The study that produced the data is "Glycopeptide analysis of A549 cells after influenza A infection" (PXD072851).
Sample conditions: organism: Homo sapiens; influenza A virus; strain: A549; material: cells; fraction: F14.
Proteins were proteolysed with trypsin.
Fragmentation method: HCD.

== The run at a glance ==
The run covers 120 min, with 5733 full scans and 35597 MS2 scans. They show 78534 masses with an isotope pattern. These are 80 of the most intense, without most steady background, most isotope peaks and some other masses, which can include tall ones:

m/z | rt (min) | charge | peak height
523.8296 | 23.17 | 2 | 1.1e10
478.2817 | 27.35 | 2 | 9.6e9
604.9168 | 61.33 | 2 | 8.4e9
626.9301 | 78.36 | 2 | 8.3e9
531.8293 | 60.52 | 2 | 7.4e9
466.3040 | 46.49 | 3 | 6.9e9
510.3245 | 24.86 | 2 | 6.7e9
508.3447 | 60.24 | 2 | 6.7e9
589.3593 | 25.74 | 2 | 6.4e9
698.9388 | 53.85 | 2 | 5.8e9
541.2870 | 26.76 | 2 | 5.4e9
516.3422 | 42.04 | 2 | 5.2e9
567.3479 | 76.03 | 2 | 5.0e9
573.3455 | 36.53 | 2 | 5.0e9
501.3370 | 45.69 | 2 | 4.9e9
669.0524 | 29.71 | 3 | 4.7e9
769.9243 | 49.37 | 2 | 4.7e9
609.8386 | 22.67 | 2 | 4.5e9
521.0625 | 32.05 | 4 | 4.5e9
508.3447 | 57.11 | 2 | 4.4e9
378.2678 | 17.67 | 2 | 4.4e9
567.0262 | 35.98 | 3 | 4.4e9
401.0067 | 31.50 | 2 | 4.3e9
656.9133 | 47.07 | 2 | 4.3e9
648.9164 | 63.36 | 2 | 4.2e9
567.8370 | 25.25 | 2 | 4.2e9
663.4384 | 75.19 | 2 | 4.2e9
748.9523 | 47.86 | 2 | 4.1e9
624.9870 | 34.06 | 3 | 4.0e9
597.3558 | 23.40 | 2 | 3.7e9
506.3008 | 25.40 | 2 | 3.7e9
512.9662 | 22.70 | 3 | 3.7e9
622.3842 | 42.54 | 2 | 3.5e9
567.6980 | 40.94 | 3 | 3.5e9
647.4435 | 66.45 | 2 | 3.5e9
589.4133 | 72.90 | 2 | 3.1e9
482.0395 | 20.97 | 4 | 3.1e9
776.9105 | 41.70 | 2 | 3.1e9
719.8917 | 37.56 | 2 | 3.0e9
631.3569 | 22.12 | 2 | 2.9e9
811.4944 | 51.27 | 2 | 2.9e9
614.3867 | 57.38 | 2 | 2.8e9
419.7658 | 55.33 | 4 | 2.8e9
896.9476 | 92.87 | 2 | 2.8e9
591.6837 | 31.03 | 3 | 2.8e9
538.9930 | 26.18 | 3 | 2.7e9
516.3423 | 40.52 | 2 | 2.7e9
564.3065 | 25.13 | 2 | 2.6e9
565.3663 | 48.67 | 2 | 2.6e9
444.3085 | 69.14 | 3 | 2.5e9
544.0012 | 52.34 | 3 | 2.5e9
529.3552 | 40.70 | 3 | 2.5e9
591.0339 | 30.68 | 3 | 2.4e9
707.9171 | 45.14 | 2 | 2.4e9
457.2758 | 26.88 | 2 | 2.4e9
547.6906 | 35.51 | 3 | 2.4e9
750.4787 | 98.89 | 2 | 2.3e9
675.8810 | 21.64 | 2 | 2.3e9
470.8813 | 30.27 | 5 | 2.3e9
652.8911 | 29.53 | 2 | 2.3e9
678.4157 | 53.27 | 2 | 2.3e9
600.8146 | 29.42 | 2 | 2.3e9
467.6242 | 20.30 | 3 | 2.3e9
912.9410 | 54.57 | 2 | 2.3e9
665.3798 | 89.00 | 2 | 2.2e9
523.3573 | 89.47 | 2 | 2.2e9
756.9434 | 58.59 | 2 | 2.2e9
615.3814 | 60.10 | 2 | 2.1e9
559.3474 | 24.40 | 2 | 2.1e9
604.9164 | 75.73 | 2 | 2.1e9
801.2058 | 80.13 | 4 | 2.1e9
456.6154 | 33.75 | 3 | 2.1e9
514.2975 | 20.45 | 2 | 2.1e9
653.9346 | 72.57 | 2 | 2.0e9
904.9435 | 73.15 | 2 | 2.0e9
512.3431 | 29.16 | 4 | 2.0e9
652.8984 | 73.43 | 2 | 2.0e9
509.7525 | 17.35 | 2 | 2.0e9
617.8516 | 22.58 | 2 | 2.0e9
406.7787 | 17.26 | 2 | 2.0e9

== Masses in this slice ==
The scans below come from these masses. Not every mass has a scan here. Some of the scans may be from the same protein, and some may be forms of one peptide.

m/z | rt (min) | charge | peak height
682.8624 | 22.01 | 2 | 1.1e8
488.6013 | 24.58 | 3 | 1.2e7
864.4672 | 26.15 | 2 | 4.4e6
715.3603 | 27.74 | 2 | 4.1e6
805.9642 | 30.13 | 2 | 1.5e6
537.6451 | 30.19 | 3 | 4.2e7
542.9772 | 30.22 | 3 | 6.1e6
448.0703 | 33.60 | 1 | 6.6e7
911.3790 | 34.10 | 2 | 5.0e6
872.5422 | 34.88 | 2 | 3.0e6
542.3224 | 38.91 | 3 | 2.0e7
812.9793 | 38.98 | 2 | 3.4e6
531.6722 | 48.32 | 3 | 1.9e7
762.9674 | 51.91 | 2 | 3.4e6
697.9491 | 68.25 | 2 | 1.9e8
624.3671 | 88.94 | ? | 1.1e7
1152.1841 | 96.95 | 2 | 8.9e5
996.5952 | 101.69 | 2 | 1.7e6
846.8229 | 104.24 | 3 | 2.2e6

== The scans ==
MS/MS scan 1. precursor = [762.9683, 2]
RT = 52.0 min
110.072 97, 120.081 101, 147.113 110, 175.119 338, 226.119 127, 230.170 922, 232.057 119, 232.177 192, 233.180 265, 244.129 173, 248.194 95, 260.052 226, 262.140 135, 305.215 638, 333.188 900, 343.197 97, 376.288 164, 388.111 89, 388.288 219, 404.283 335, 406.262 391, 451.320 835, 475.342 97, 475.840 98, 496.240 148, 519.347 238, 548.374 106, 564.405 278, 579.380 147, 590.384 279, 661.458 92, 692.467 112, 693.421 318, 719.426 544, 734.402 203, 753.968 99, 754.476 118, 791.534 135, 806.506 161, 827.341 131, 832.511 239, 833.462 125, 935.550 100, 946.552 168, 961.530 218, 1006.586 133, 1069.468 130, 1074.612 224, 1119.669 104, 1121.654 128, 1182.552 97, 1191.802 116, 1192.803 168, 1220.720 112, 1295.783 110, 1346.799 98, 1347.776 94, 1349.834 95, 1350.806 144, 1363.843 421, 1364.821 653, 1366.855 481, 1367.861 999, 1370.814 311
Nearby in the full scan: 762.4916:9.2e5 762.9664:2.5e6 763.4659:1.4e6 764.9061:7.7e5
Likeliest peptide: (tmtpro)-TLAEINQK(tmtpro)
Estimated probability: 0.99
Close rivals: nothing close
Assigned peaks: y1 = 451.320; y2 = 579.380; y3 = 693.421; y4 = 806.506; y5 = 935.550; y6 = 1006.586; y7 = 1119.669; b1 = 406.262; b2 = 519.347; b3 = 590.384; b4 = 719.426; b5 = 832.511; b6 = 946.552; b7 = 1074.612; precursor-H2O^2 = 753.968; cleaved tag = 305.215; precursor-H2O^2 isotope = 754.476

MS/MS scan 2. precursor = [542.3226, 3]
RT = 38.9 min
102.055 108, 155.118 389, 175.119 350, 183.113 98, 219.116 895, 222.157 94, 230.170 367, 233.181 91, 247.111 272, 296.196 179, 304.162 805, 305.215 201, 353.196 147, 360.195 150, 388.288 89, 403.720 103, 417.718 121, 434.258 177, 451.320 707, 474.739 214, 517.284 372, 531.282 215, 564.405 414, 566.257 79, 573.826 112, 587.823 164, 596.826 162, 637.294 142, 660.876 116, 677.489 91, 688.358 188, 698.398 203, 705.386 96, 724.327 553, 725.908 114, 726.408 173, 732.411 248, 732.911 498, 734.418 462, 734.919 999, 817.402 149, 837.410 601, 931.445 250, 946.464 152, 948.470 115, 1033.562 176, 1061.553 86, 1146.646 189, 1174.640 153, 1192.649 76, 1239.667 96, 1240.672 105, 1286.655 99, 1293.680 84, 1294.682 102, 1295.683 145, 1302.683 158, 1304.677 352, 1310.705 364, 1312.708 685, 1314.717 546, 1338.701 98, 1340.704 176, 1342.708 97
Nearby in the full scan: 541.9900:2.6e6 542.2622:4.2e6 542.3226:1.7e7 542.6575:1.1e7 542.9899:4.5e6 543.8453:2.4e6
Likeliest peptide: (tmtpro)-ERDENLLK(tmtpro)
Estimated probability: 0.99
Close rivals: nothing close
Assigned peaks: y1 = 451.320; y2 = 564.405; y3 = 677.489; b1 = 434.258; b3 = 705.386; b3^2 = 353.196; b4^2 = 417.718; b5 = 948.470; b5^2 = 474.739; b6 = 1061.553; b6^2 = 531.282; b7 = 1174.640; b7^2 = 587.823; b3-NH3 = 688.358; b4-NH3 = 817.402; b5-NH3 = 931.445; a6 = 1033.562; a7 = 1146.646; imm E = 102.055; cleaved tag = 305.215

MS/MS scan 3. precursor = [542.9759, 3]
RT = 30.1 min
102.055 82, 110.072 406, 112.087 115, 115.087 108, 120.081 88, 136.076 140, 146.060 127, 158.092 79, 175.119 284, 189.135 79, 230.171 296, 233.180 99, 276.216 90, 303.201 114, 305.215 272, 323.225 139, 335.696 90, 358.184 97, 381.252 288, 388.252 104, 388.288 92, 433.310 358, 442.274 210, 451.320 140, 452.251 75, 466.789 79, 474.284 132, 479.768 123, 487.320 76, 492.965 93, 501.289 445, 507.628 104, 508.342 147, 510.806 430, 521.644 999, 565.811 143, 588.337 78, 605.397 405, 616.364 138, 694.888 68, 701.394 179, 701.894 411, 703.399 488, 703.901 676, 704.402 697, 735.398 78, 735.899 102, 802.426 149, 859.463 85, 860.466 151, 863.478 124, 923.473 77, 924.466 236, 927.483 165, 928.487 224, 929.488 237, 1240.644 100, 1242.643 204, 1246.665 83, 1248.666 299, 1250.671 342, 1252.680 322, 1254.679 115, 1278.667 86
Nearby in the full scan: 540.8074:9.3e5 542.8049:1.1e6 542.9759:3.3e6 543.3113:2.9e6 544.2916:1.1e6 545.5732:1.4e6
Likeliest peptide: (tmtpro)-M(ox)VEADRPGK(tmtpro)
Estimated probability: 0.90
Close rivals: nothing close
Assigned peaks: y1 = 451.320; y2 = 508.342; y3 = 605.397; y3^2 = 303.201; y4^2 = 381.252; y6^2 = 474.284; y8^2 = 588.337; b1 = 452.251; y1-H2O = 433.310; b2-CH4SO = 487.320; b3-CH4SO = 616.364; b5-CH4SO = 802.426; precursor-CH4SO^3 = 521.644; imm E = 102.055; imm R-NH3 = 112.087; cleaved tag = 305.215

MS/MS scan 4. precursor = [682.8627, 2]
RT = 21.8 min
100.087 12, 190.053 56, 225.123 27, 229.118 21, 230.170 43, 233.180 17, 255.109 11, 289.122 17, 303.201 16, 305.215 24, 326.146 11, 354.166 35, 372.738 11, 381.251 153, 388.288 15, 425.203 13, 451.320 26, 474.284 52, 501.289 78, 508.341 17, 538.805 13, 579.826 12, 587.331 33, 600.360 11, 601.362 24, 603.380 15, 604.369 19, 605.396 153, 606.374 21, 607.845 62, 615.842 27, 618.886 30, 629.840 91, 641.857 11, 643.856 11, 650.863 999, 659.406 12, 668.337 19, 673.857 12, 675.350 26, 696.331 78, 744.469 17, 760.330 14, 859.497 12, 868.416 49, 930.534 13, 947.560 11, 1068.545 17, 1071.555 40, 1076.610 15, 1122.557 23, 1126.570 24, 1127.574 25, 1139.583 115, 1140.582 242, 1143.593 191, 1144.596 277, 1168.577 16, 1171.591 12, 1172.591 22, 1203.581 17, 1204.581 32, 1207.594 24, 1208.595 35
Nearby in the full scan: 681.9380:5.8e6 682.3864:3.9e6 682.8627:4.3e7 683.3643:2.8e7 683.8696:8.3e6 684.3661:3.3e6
Relative to scan 3, this peptide measures about 262.20 Da lighter. Recurring here: scan 3's y1, y2, y3, y4^2 and y6^2. Moved by the same mass: that scan's b1 to 190.053.
Likeliest peptide: (ac)-M(ox)VEADRPGK(tmtpro)
Estimated probability: 0.99
Close rivals: nothing close
Assigned peaks: y1 = 451.320; y2 = 508.341; y3 = 605.396; y4^2 = 381.251; y6 = 947.560; y6^2 = 474.284; y7 = 1076.610; y7^2 = 538.805; b1 = 190.053; b2 = 289.122; b6 = 760.330; y4-NH3 = 744.469; y4-NH3^2 = 372.738; y5-NH3 = 859.497; y6-NH3 = 930.534; y8-NH3^2 = 579.826; b2-CH4SO = 225.123; b3-CH4SO = 354.166; b4-CH4SO = 425.203; b6-CH4SO = 696.331; precursor-CH4SO^2 = 650.863; precursor-H2O^2 = 673.857; cleaved tag = 305.215

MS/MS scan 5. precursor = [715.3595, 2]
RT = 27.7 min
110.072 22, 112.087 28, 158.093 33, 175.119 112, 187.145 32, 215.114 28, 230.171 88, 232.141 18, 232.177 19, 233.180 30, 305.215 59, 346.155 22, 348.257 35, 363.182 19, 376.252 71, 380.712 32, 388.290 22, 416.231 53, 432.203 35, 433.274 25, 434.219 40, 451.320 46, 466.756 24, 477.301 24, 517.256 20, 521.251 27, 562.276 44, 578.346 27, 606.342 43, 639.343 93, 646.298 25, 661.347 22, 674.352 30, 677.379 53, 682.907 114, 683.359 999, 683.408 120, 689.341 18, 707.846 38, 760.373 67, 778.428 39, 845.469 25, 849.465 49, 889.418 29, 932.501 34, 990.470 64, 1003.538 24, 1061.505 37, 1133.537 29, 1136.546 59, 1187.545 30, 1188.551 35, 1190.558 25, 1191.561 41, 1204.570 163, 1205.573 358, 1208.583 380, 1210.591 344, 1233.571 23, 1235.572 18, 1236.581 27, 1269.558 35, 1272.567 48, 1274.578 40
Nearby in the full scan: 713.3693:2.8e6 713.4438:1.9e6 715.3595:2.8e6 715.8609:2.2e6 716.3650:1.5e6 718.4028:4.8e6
Likeliest peptide: (tmtpro)-ATEATAM(ox)AMGR
Estimated probability: 0.90
Close rivals: nothing close
Assigned peaks: y1 = 175.119; y2 = 232.141; y3 = 363.182; y4 = 434.219; b1 = 376.252; b2 = 477.301; b3 = 606.342; b4 = 677.379; b5 = 778.428; b6 = 849.465; y1-NH3 = 158.093; y2-NH3 = 215.114; y3-NH3 = 346.155; y5-CH4SO = 517.256; y7-CH4SO = 689.341; y9-CH4SO = 889.418; y10-CH4SO = 990.470; b7-CH4SO = 932.501; b8-CH4SO = 1003.538; a1 = 348.257; a3 = 578.346; precursor-CH4SO^2 = 683.359; imm R-NH3 = 112.087; cleaved tag = 305.215

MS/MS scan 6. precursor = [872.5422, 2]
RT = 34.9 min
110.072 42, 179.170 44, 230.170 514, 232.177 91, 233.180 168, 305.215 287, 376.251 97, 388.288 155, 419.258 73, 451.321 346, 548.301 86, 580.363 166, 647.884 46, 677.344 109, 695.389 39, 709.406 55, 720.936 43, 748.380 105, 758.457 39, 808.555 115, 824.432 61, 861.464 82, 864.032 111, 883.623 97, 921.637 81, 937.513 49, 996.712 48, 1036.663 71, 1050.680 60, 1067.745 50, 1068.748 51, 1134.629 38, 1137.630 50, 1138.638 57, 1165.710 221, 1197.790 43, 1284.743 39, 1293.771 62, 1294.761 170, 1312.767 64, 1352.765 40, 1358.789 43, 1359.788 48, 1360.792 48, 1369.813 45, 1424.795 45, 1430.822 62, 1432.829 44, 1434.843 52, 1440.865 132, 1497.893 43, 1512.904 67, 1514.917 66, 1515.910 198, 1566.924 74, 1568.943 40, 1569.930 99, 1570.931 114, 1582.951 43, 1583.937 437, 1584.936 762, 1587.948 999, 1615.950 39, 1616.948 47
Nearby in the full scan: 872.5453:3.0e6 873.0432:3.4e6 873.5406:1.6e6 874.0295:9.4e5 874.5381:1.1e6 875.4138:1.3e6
Likeliest peptide: (tmtpro)-NEEALK(tmtpro)K(tmtpro)
Estimated probability: 0.99
Close rivals: nothing close
Assigned peaks: y1 = 451.321; y2 = 883.623; y3 = 996.712; y4 = 1067.745; b1 = 419.258; b2 = 548.301; b3 = 677.344; b4 = 748.380; b5 = 861.464; b6 = 1293.771; precursor-NH3^2 = 864.032; cleaved tag = 305.215; y4 isotope = 1068.748
Another precursor seems to contribute: (tmtpro)-ALK(tmtpro)DEEK(tmtpro) (2+, m/z 873.04): y2 = 580.363; y3 = 709.406; y4 = 824.432; b3 = 921.637; b4 = 1036.663; b5 = 1165.710; b6 = 1294.761; y6 = 1369.813

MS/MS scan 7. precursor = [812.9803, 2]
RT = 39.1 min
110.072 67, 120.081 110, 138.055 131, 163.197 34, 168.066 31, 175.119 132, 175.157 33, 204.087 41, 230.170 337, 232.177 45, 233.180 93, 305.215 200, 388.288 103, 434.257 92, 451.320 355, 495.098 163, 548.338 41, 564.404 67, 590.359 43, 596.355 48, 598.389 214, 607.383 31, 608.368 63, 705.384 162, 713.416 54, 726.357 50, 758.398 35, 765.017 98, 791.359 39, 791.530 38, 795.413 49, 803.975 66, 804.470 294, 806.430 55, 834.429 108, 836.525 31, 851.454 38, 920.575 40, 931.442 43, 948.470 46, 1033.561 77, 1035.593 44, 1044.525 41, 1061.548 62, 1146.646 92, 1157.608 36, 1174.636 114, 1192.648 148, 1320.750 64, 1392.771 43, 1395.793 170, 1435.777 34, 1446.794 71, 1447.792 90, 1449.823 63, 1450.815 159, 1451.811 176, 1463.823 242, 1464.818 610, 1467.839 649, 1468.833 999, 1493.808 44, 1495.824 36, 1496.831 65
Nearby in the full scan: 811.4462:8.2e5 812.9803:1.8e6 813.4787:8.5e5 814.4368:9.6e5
Same neutral mass as scan 2, in a different charge state and at about the same time. Shared peaks include that scan's b1, b3, b5, b6, b7, y1 and y2.
Likeliest peptide: (tmtpro)-ERDENLLK(tmtpro)
Estimated probability: 0.99
Close rivals: nothing close
Assigned peaks: y1 = 451.320; y2 = 564.404; y4 = 791.530; y5 = 920.575; y6 = 1035.593; y7^2 = 596.355; b1 = 434.257; b2 = 590.359; b3 = 705.384; b4 = 834.429; b5 = 948.470; b6 = 1061.548; b7 = 1174.636; b5-NH3 = 931.442; b6-NH3 = 1044.525; b7-NH3 = 1157.608; a4 = 806.430; a6 = 1033.561; a7 = 1146.646; precursor-H2O^2 = 803.975; precursor-NH3^2 = 804.470; cleaved tag = 305.215

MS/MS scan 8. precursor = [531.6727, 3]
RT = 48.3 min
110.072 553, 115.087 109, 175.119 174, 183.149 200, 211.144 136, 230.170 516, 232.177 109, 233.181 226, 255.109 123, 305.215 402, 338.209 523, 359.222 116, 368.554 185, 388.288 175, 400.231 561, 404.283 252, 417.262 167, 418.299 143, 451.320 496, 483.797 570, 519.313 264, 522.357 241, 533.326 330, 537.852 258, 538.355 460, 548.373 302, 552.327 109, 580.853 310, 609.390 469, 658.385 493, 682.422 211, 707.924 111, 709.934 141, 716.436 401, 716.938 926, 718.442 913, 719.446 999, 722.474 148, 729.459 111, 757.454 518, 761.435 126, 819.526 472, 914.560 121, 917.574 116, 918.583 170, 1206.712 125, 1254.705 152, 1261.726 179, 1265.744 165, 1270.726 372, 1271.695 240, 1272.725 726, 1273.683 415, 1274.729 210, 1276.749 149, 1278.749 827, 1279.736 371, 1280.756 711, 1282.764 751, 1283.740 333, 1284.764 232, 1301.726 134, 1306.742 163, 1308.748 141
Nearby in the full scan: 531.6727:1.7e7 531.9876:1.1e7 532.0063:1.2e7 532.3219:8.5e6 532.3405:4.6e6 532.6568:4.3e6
Likeliest peptide: (tmtpro)-VDRVPLASK(tmtpro)
Estimated probability: 0.99
Close rivals: nothing close
Assigned peaks: y1 = 451.320; y2 = 538.355; y3 = 609.390; y4 = 722.474; y5 = 819.526; y7^2 = 537.852; b1 = 404.283; b2 = 519.313; b3^2 = 338.209; b3-NH3 = 658.385; b4-NH3 = 757.454; cleaved tag = 305.215

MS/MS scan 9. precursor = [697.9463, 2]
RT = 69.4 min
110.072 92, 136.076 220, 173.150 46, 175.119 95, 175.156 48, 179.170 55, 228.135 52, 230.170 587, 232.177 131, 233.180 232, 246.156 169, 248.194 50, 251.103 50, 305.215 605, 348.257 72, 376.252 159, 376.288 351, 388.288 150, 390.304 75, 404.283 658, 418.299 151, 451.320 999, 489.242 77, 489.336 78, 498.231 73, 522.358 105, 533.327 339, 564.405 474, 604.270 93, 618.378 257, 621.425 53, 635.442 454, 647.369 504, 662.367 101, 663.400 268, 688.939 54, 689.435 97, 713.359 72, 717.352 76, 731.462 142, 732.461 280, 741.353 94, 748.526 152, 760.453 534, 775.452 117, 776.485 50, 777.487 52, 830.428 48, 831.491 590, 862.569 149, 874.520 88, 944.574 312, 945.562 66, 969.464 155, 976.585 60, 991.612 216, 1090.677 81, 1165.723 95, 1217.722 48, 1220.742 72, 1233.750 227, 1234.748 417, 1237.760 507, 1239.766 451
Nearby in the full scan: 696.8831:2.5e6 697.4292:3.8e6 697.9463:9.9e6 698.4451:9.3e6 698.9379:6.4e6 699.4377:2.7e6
Likeliest peptide: (tmtpro)-VENLALK(tmtpro)
Estimated probability: 0.98
Close rivals: nothing close
Assigned peaks: y1 = 451.320; y2 = 564.405; y3 = 635.442; y4 = 748.526; y5 = 862.569; y6 = 991.612; b1 = 404.283; b2 = 533.327; b3 = 647.369; b4 = 760.453; b5 = 831.491; b6 = 944.574; a1 = 376.288; a4 = 732.461; precursor-H2O^2 = 688.939; precursor-NH3^2 = 689.435; internal NL = 228.135; cleaved tag = 305.215

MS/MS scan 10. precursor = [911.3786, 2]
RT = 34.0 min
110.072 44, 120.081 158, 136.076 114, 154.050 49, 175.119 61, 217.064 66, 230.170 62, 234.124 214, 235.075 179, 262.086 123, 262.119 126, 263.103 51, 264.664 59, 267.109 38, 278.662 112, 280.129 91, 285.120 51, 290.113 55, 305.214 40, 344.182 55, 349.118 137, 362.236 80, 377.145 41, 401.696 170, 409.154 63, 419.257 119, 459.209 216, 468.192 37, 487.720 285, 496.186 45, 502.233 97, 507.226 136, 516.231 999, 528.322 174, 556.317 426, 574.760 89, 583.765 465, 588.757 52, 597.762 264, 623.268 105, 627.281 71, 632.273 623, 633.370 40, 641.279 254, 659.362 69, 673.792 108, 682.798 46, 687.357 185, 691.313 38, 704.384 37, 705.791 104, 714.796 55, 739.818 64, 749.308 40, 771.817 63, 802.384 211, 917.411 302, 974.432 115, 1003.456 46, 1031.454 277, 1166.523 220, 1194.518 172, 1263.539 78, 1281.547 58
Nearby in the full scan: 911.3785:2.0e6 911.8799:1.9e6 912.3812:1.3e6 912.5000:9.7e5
Likeliest peptide: (tmtpro)-GGHMDDGGYSM(ox)NFN
Estimated probability: 0.99
Close rivals: nothing close
Assigned peaks: y2 = 280.129; b1 = 362.236; b2 = 419.257; b3 = 556.317; b4 = 687.357; b5 = 802.384; b6 = 917.411; b7 = 974.432; b7^2 = 487.720; b8 = 1031.454; b8^2 = 516.231; b9 = 1194.518; b9^2 = 597.762; b10 = 1281.547; b10^2 = 641.279; b11^2 = 714.796; b12^2 = 771.817; y2-H2O = 262.119; y2-NH3 = 263.103; y3-NH3 = 377.145; b8-H2O^2 = 507.226; b9-H2O^2 = 588.757; b10-H2O = 1263.539; b10-H2O^2 = 632.273; b11-H2O^2 = 705.791; a3 = 528.322; a4 = 659.362; a8 = 1003.456; a9 = 1166.523; internal SM(ox)-H2O = 217.064; internal SM(ox) = 235.075; internal M(ox)N = 262.086; internal SM(ox)N = 349.118; internal M(ox)NF = 409.154; internal SM(ox)NF = 496.186; imm H = 110.072; imm F = 120.081; imm Y = 136.076; cleaved tag = 305.214

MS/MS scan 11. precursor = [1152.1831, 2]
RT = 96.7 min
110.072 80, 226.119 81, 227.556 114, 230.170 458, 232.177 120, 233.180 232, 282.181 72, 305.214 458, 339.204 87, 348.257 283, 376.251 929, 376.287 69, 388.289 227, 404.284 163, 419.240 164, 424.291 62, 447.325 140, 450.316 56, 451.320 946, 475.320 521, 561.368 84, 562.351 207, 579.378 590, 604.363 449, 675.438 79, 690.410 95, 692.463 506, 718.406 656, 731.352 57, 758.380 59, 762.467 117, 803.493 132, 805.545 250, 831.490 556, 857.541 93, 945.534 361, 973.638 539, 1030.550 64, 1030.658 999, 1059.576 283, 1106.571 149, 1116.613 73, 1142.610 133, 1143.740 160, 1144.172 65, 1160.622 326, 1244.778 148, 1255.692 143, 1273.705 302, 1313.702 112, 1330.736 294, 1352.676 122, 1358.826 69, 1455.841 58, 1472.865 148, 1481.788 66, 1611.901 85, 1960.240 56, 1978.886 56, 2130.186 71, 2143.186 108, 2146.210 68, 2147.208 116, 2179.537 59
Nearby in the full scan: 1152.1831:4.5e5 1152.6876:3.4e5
Likeliest peptide: (tmtpro)-AVENINNTLGPALLQK(tmtpro)
Estimated probability: 0.99
Close rivals: nothing close
Assigned peaks: y1 = 451.320; y2 = 579.378; y3 = 692.463; y4 = 805.545; y6 = 973.638; y7 = 1030.658; y8 = 1143.740; y9 = 1244.778; y10 = 1358.826; y11 = 1472.865; b1 = 376.251; b2 = 475.320; b3 = 604.363; b4 = 718.406; b5 = 831.490; b6 = 945.534; b7 = 1059.576; b8 = 1160.622; b9 = 1273.705; b10 = 1330.736; b13 = 1611.901; y2-H2O = 561.368; y2-NH3 = 562.351; y3-NH3 = 675.438; y11-NH3 = 1455.841; b8-H2O = 1142.610; b9-H2O = 1255.692; b10-NH3 = 1313.702; b12-NH3 = 1481.788; a1 = 348.257; a2 = 447.325; a4 = 690.410; a5 = 803.493; internal GPA = 226.119; internal PAL = 282.181; internal LGPA = 339.204; cleaved tag = 305.214

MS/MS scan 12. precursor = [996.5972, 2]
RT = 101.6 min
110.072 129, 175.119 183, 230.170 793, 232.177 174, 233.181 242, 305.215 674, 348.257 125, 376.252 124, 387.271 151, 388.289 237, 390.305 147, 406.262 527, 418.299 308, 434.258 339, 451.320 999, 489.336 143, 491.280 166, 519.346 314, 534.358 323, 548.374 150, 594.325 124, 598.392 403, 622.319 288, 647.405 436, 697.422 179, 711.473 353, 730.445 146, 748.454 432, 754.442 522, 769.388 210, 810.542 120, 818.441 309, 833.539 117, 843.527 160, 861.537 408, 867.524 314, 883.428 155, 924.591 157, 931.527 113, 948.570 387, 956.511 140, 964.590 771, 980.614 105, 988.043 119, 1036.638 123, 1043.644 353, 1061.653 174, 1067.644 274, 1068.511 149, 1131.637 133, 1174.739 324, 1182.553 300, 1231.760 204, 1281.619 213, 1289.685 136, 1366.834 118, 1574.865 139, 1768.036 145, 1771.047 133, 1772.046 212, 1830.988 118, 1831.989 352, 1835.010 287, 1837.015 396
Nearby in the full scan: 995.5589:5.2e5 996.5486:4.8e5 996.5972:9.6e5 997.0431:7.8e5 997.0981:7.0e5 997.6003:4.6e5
Likeliest peptide: (tmtpro)-TLQTISLLGYM(ox)K(tmtpro)
Estimated probability: 0.90
Close rivals: nothing close
Assigned peaks: y1 = 451.320; y4 = 818.441; y5 = 931.527; y7 = 1131.637; b1 = 406.262; b2 = 519.346; b3 = 647.405; b4 = 748.454; b5 = 861.537; b6 = 948.570; b7 = 1061.653; b8 = 1174.739; b9 = 1231.760; y2-CH4SO = 534.358; y3-CH4SO = 697.422; y4-CH4SO = 754.442; y5-CH4SO = 867.524; y6-CH4SO = 980.614; y7-CH4SO = 1067.644; b4-H2O = 730.445; b5-H2O = 843.527; b7-H2O = 1043.644; a5 = 833.539; precursor-CH4SO^2 = 964.590; cleaved tag = 305.215

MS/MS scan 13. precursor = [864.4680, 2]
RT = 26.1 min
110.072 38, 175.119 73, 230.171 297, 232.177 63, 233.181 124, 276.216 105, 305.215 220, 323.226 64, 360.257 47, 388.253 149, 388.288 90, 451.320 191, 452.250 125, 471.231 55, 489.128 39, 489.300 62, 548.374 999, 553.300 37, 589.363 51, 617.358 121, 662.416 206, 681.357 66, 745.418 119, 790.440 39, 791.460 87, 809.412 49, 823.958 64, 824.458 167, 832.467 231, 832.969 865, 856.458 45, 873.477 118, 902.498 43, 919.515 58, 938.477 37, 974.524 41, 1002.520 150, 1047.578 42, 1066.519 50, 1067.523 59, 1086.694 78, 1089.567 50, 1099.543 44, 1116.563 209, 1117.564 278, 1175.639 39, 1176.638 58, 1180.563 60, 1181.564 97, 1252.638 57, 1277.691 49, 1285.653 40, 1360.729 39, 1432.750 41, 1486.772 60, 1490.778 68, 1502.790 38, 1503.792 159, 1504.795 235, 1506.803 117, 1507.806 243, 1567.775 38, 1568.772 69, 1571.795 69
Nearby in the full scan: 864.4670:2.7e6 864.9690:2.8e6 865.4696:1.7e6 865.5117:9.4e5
Likeliest peptide: (tmtpro)-M(ox)TQQQENPK(tmtpro)
Estimated probability: 0.99
Close rivals: nothing close
Assigned peaks: y1 = 451.320; y2 = 548.374; y3 = 662.416; y4 = 791.460; y5 = 919.515; y6 = 1047.578; y7 = 1175.639; b1 = 452.250; b2 = 553.300; b3 = 681.357; b4 = 809.412; b6 = 1066.519; b7 = 1180.563; y5-NH3 = 902.498; b2-CH4SO = 489.300; b3-CH4SO = 617.358; b4-CH4SO = 745.418; b5-CH4SO = 873.477; b6-CH4SO = 1002.520; b7-CH4SO = 1116.563; precursor-CH4SO^2 = 832.467; cleaved tag = 305.215; b6 isotope = 1067.523; b7-CH4SO isotope = 1117.564

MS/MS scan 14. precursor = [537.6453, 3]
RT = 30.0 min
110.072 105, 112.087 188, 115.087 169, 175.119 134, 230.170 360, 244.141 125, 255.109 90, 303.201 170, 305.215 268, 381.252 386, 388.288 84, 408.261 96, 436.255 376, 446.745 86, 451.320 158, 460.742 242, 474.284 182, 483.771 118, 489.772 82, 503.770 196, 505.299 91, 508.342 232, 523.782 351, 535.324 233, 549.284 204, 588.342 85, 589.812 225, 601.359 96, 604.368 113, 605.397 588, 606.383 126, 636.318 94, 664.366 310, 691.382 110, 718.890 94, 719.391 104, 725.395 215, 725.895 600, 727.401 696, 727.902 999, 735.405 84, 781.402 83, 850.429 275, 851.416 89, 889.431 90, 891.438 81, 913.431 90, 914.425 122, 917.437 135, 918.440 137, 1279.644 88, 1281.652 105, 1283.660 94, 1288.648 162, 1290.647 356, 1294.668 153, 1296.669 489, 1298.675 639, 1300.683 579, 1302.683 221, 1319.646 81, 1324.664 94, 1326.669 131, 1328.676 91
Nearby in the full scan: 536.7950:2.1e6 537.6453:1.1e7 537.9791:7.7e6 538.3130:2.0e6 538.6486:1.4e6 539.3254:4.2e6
Against scan 3, this peptide measures about 15.99 Da lighter. Shared peaks include scan 3's y1, y2, y3, y3^2, y4^2, y6^2 and y8^2. Shifted by that mass: that scan's b1 to 436.255.
Likeliest peptide: (tmtpro)-MVEADRPGK(tmtpro)
Estimated probability: 0.99
Close rivals: nothing close
Assigned peaks: y1 = 451.320; y2 = 508.342; y3 = 605.397; y3^2 = 303.201; y4^2 = 381.252; y6^2 = 474.284; y8^2 = 588.342; b1 = 436.255; b2 = 535.324; b3 = 664.366; b4 = 735.405; b5 = 850.429; b6^2 = 503.770; a1 = 408.261; imm R-NH3 = 112.087; cleaved tag = 305.215

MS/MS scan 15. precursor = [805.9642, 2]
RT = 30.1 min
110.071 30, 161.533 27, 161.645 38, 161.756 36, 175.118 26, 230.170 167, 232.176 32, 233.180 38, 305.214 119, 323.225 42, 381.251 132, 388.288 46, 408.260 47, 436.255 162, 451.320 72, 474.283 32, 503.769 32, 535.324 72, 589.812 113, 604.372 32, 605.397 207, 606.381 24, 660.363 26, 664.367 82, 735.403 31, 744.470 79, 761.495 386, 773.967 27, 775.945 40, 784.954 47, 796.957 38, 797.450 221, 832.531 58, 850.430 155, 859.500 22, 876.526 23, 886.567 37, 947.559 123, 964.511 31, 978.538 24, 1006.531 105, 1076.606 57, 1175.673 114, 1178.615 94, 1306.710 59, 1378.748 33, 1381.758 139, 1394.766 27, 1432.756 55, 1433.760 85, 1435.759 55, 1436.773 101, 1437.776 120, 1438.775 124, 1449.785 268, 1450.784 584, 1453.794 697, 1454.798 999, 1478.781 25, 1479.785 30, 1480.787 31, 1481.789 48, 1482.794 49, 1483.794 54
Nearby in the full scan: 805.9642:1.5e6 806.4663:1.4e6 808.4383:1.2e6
Same neutral mass as scan 14, in a different charge state and at about the same time. Shared peaks include that scan's b3, b4, b5, b6^2, y1, y3, y4^2 and y6^2.
Likeliest peptide: (tmtpro)-MVEADRPGK(tmtpro)
Estimated probability: 0.99
Close rivals: nothing close
Assigned peaks: y1 = 451.320; y3 = 605.397; y4 = 761.495; y4^2 = 381.251; y5 = 876.526; y6 = 947.559; y6^2 = 474.283; y7 = 1076.606; y8 = 1175.673; b1 = 436.255; b2 = 535.324; b3 = 664.367; b4 = 735.403; b5 = 850.430; b6 = 1006.531; b6^2 = 503.769; y4-NH3 = 744.470; y5-NH3 = 859.500; a1 = 408.260; a6 = 978.538; precursor-H2O^2 = 796.957; precursor-NH3^2 = 797.450; cleaved tag = 305.214

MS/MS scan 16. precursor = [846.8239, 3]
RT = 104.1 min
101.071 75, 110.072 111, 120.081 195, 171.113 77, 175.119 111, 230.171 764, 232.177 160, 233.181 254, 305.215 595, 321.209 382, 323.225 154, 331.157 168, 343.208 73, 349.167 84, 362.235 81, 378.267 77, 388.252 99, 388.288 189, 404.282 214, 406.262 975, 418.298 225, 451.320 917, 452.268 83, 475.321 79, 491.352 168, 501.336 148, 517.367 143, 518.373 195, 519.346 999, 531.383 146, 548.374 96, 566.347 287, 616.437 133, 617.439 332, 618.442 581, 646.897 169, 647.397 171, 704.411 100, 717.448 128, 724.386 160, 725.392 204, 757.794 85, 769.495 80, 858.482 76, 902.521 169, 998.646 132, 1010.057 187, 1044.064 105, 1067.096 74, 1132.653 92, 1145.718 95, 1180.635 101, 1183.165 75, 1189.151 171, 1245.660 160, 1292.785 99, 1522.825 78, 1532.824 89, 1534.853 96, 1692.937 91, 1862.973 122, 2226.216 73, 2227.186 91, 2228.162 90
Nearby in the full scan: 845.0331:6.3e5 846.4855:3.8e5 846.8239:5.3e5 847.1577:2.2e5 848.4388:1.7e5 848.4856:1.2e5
Likeliest peptide: (tmtpro)-TLPTQGIDDFFK(tmtpro)DK(tmtpro) with an M+1 precursor
Estimated probability: 0.99
Close rivals: nothing close
Assigned peaks: y1 = 451.320; y2 = 566.347; y3 = 998.646; y4 = 1145.718; y5 = 1292.785; y5^2 = 646.897; y6^2 = 704.411; y7 = 1522.825; y9 = 1692.937; y12^2 = 1010.057; b1 = 406.262; b2 = 519.346; b4 = 717.448; b6 = 902.521; b9 = 1245.660; b13^2 = 1044.064; b2-H2O = 501.336; a1 = 378.267; a2 = 491.352; internal GI = 171.113; imm Q = 101.071; imm F = 120.081; cleaved tag = 305.215; y5^2 isotope = 647.397

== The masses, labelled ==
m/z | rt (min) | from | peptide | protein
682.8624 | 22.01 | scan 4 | (ac)-M(ox)VEADRPGK(tmtpro) | RBMX (or a close relative)
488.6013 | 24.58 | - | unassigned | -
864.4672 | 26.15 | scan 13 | (tmtpro)-M(ox)TQQQENPK(tmtpro) | FLII
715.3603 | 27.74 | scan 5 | (tmtpro)-ATEATAM(ox)AMGR | GATAD2A
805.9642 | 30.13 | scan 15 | (tmtpro)-MVEADRPGK(tmtpro) | RBMX (or a close relative)
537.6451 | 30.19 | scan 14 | (tmtpro)-MVEADRPGK(tmtpro) | RBMX (or a close relative)
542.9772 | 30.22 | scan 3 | (tmtpro)-M(ox)VEADRPGK(tmtpro) | RBMX (or a close relative)
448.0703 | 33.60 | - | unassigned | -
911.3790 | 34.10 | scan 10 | (tmtpro)-GGHMDDGGYSM(ox)NFN | RBMX (or a close relative)
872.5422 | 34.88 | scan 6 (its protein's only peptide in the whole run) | (tmtpro)-NEEALK(tmtpro)K(tmtpro) | TACC1 (rests on one peptide)
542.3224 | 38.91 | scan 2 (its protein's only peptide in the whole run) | (tmtpro)-ERDENLLK(tmtpro) | MGME1 (rests on one peptide)
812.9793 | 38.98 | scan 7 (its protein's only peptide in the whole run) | (tmtpro)-ERDENLLK(tmtpro) | MGME1 (rests on one peptide)
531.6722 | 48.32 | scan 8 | (tmtpro)-VDRVPLASK(tmtpro) | TAF7
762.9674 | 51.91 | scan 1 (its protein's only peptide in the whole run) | (tmtpro)-TLAEINQK(tmtpro) | BARD1 (rests on one peptide)
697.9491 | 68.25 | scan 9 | (tmtpro)-VENLALK(tmtpro) | TAF7
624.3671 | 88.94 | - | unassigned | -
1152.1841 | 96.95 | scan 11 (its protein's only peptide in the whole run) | (tmtpro)-AVENINNTLGPALLQK(tmtpro) | ENO3 (rests on one peptide)
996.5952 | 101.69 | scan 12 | (tmtpro)-TLQTISLLGYM(ox)K(tmtpro) | SMARCA5
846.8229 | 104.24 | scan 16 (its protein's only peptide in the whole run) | (tmtpro)-TLPTQGIDDFFK(tmtpro)DK(tmtpro) with an M+1 precursor | CYP4F12 (rests on one peptide)

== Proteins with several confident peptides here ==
- Scans 3, 4, 10, 14 and 15: 2 peptides of RNA-binding motif protein, X chromosome (RBMX, P38159). These scans cover residues 1-9 and 126-139 of its 391 residues. Each could also come from a close relative.
- Scans 8 and 9: 2 peptides of Transcription initiation factor TFIID subunit 7 (TAF7, Q15545). These scans cover residues 58-66 and 309-315 of its 349 residues.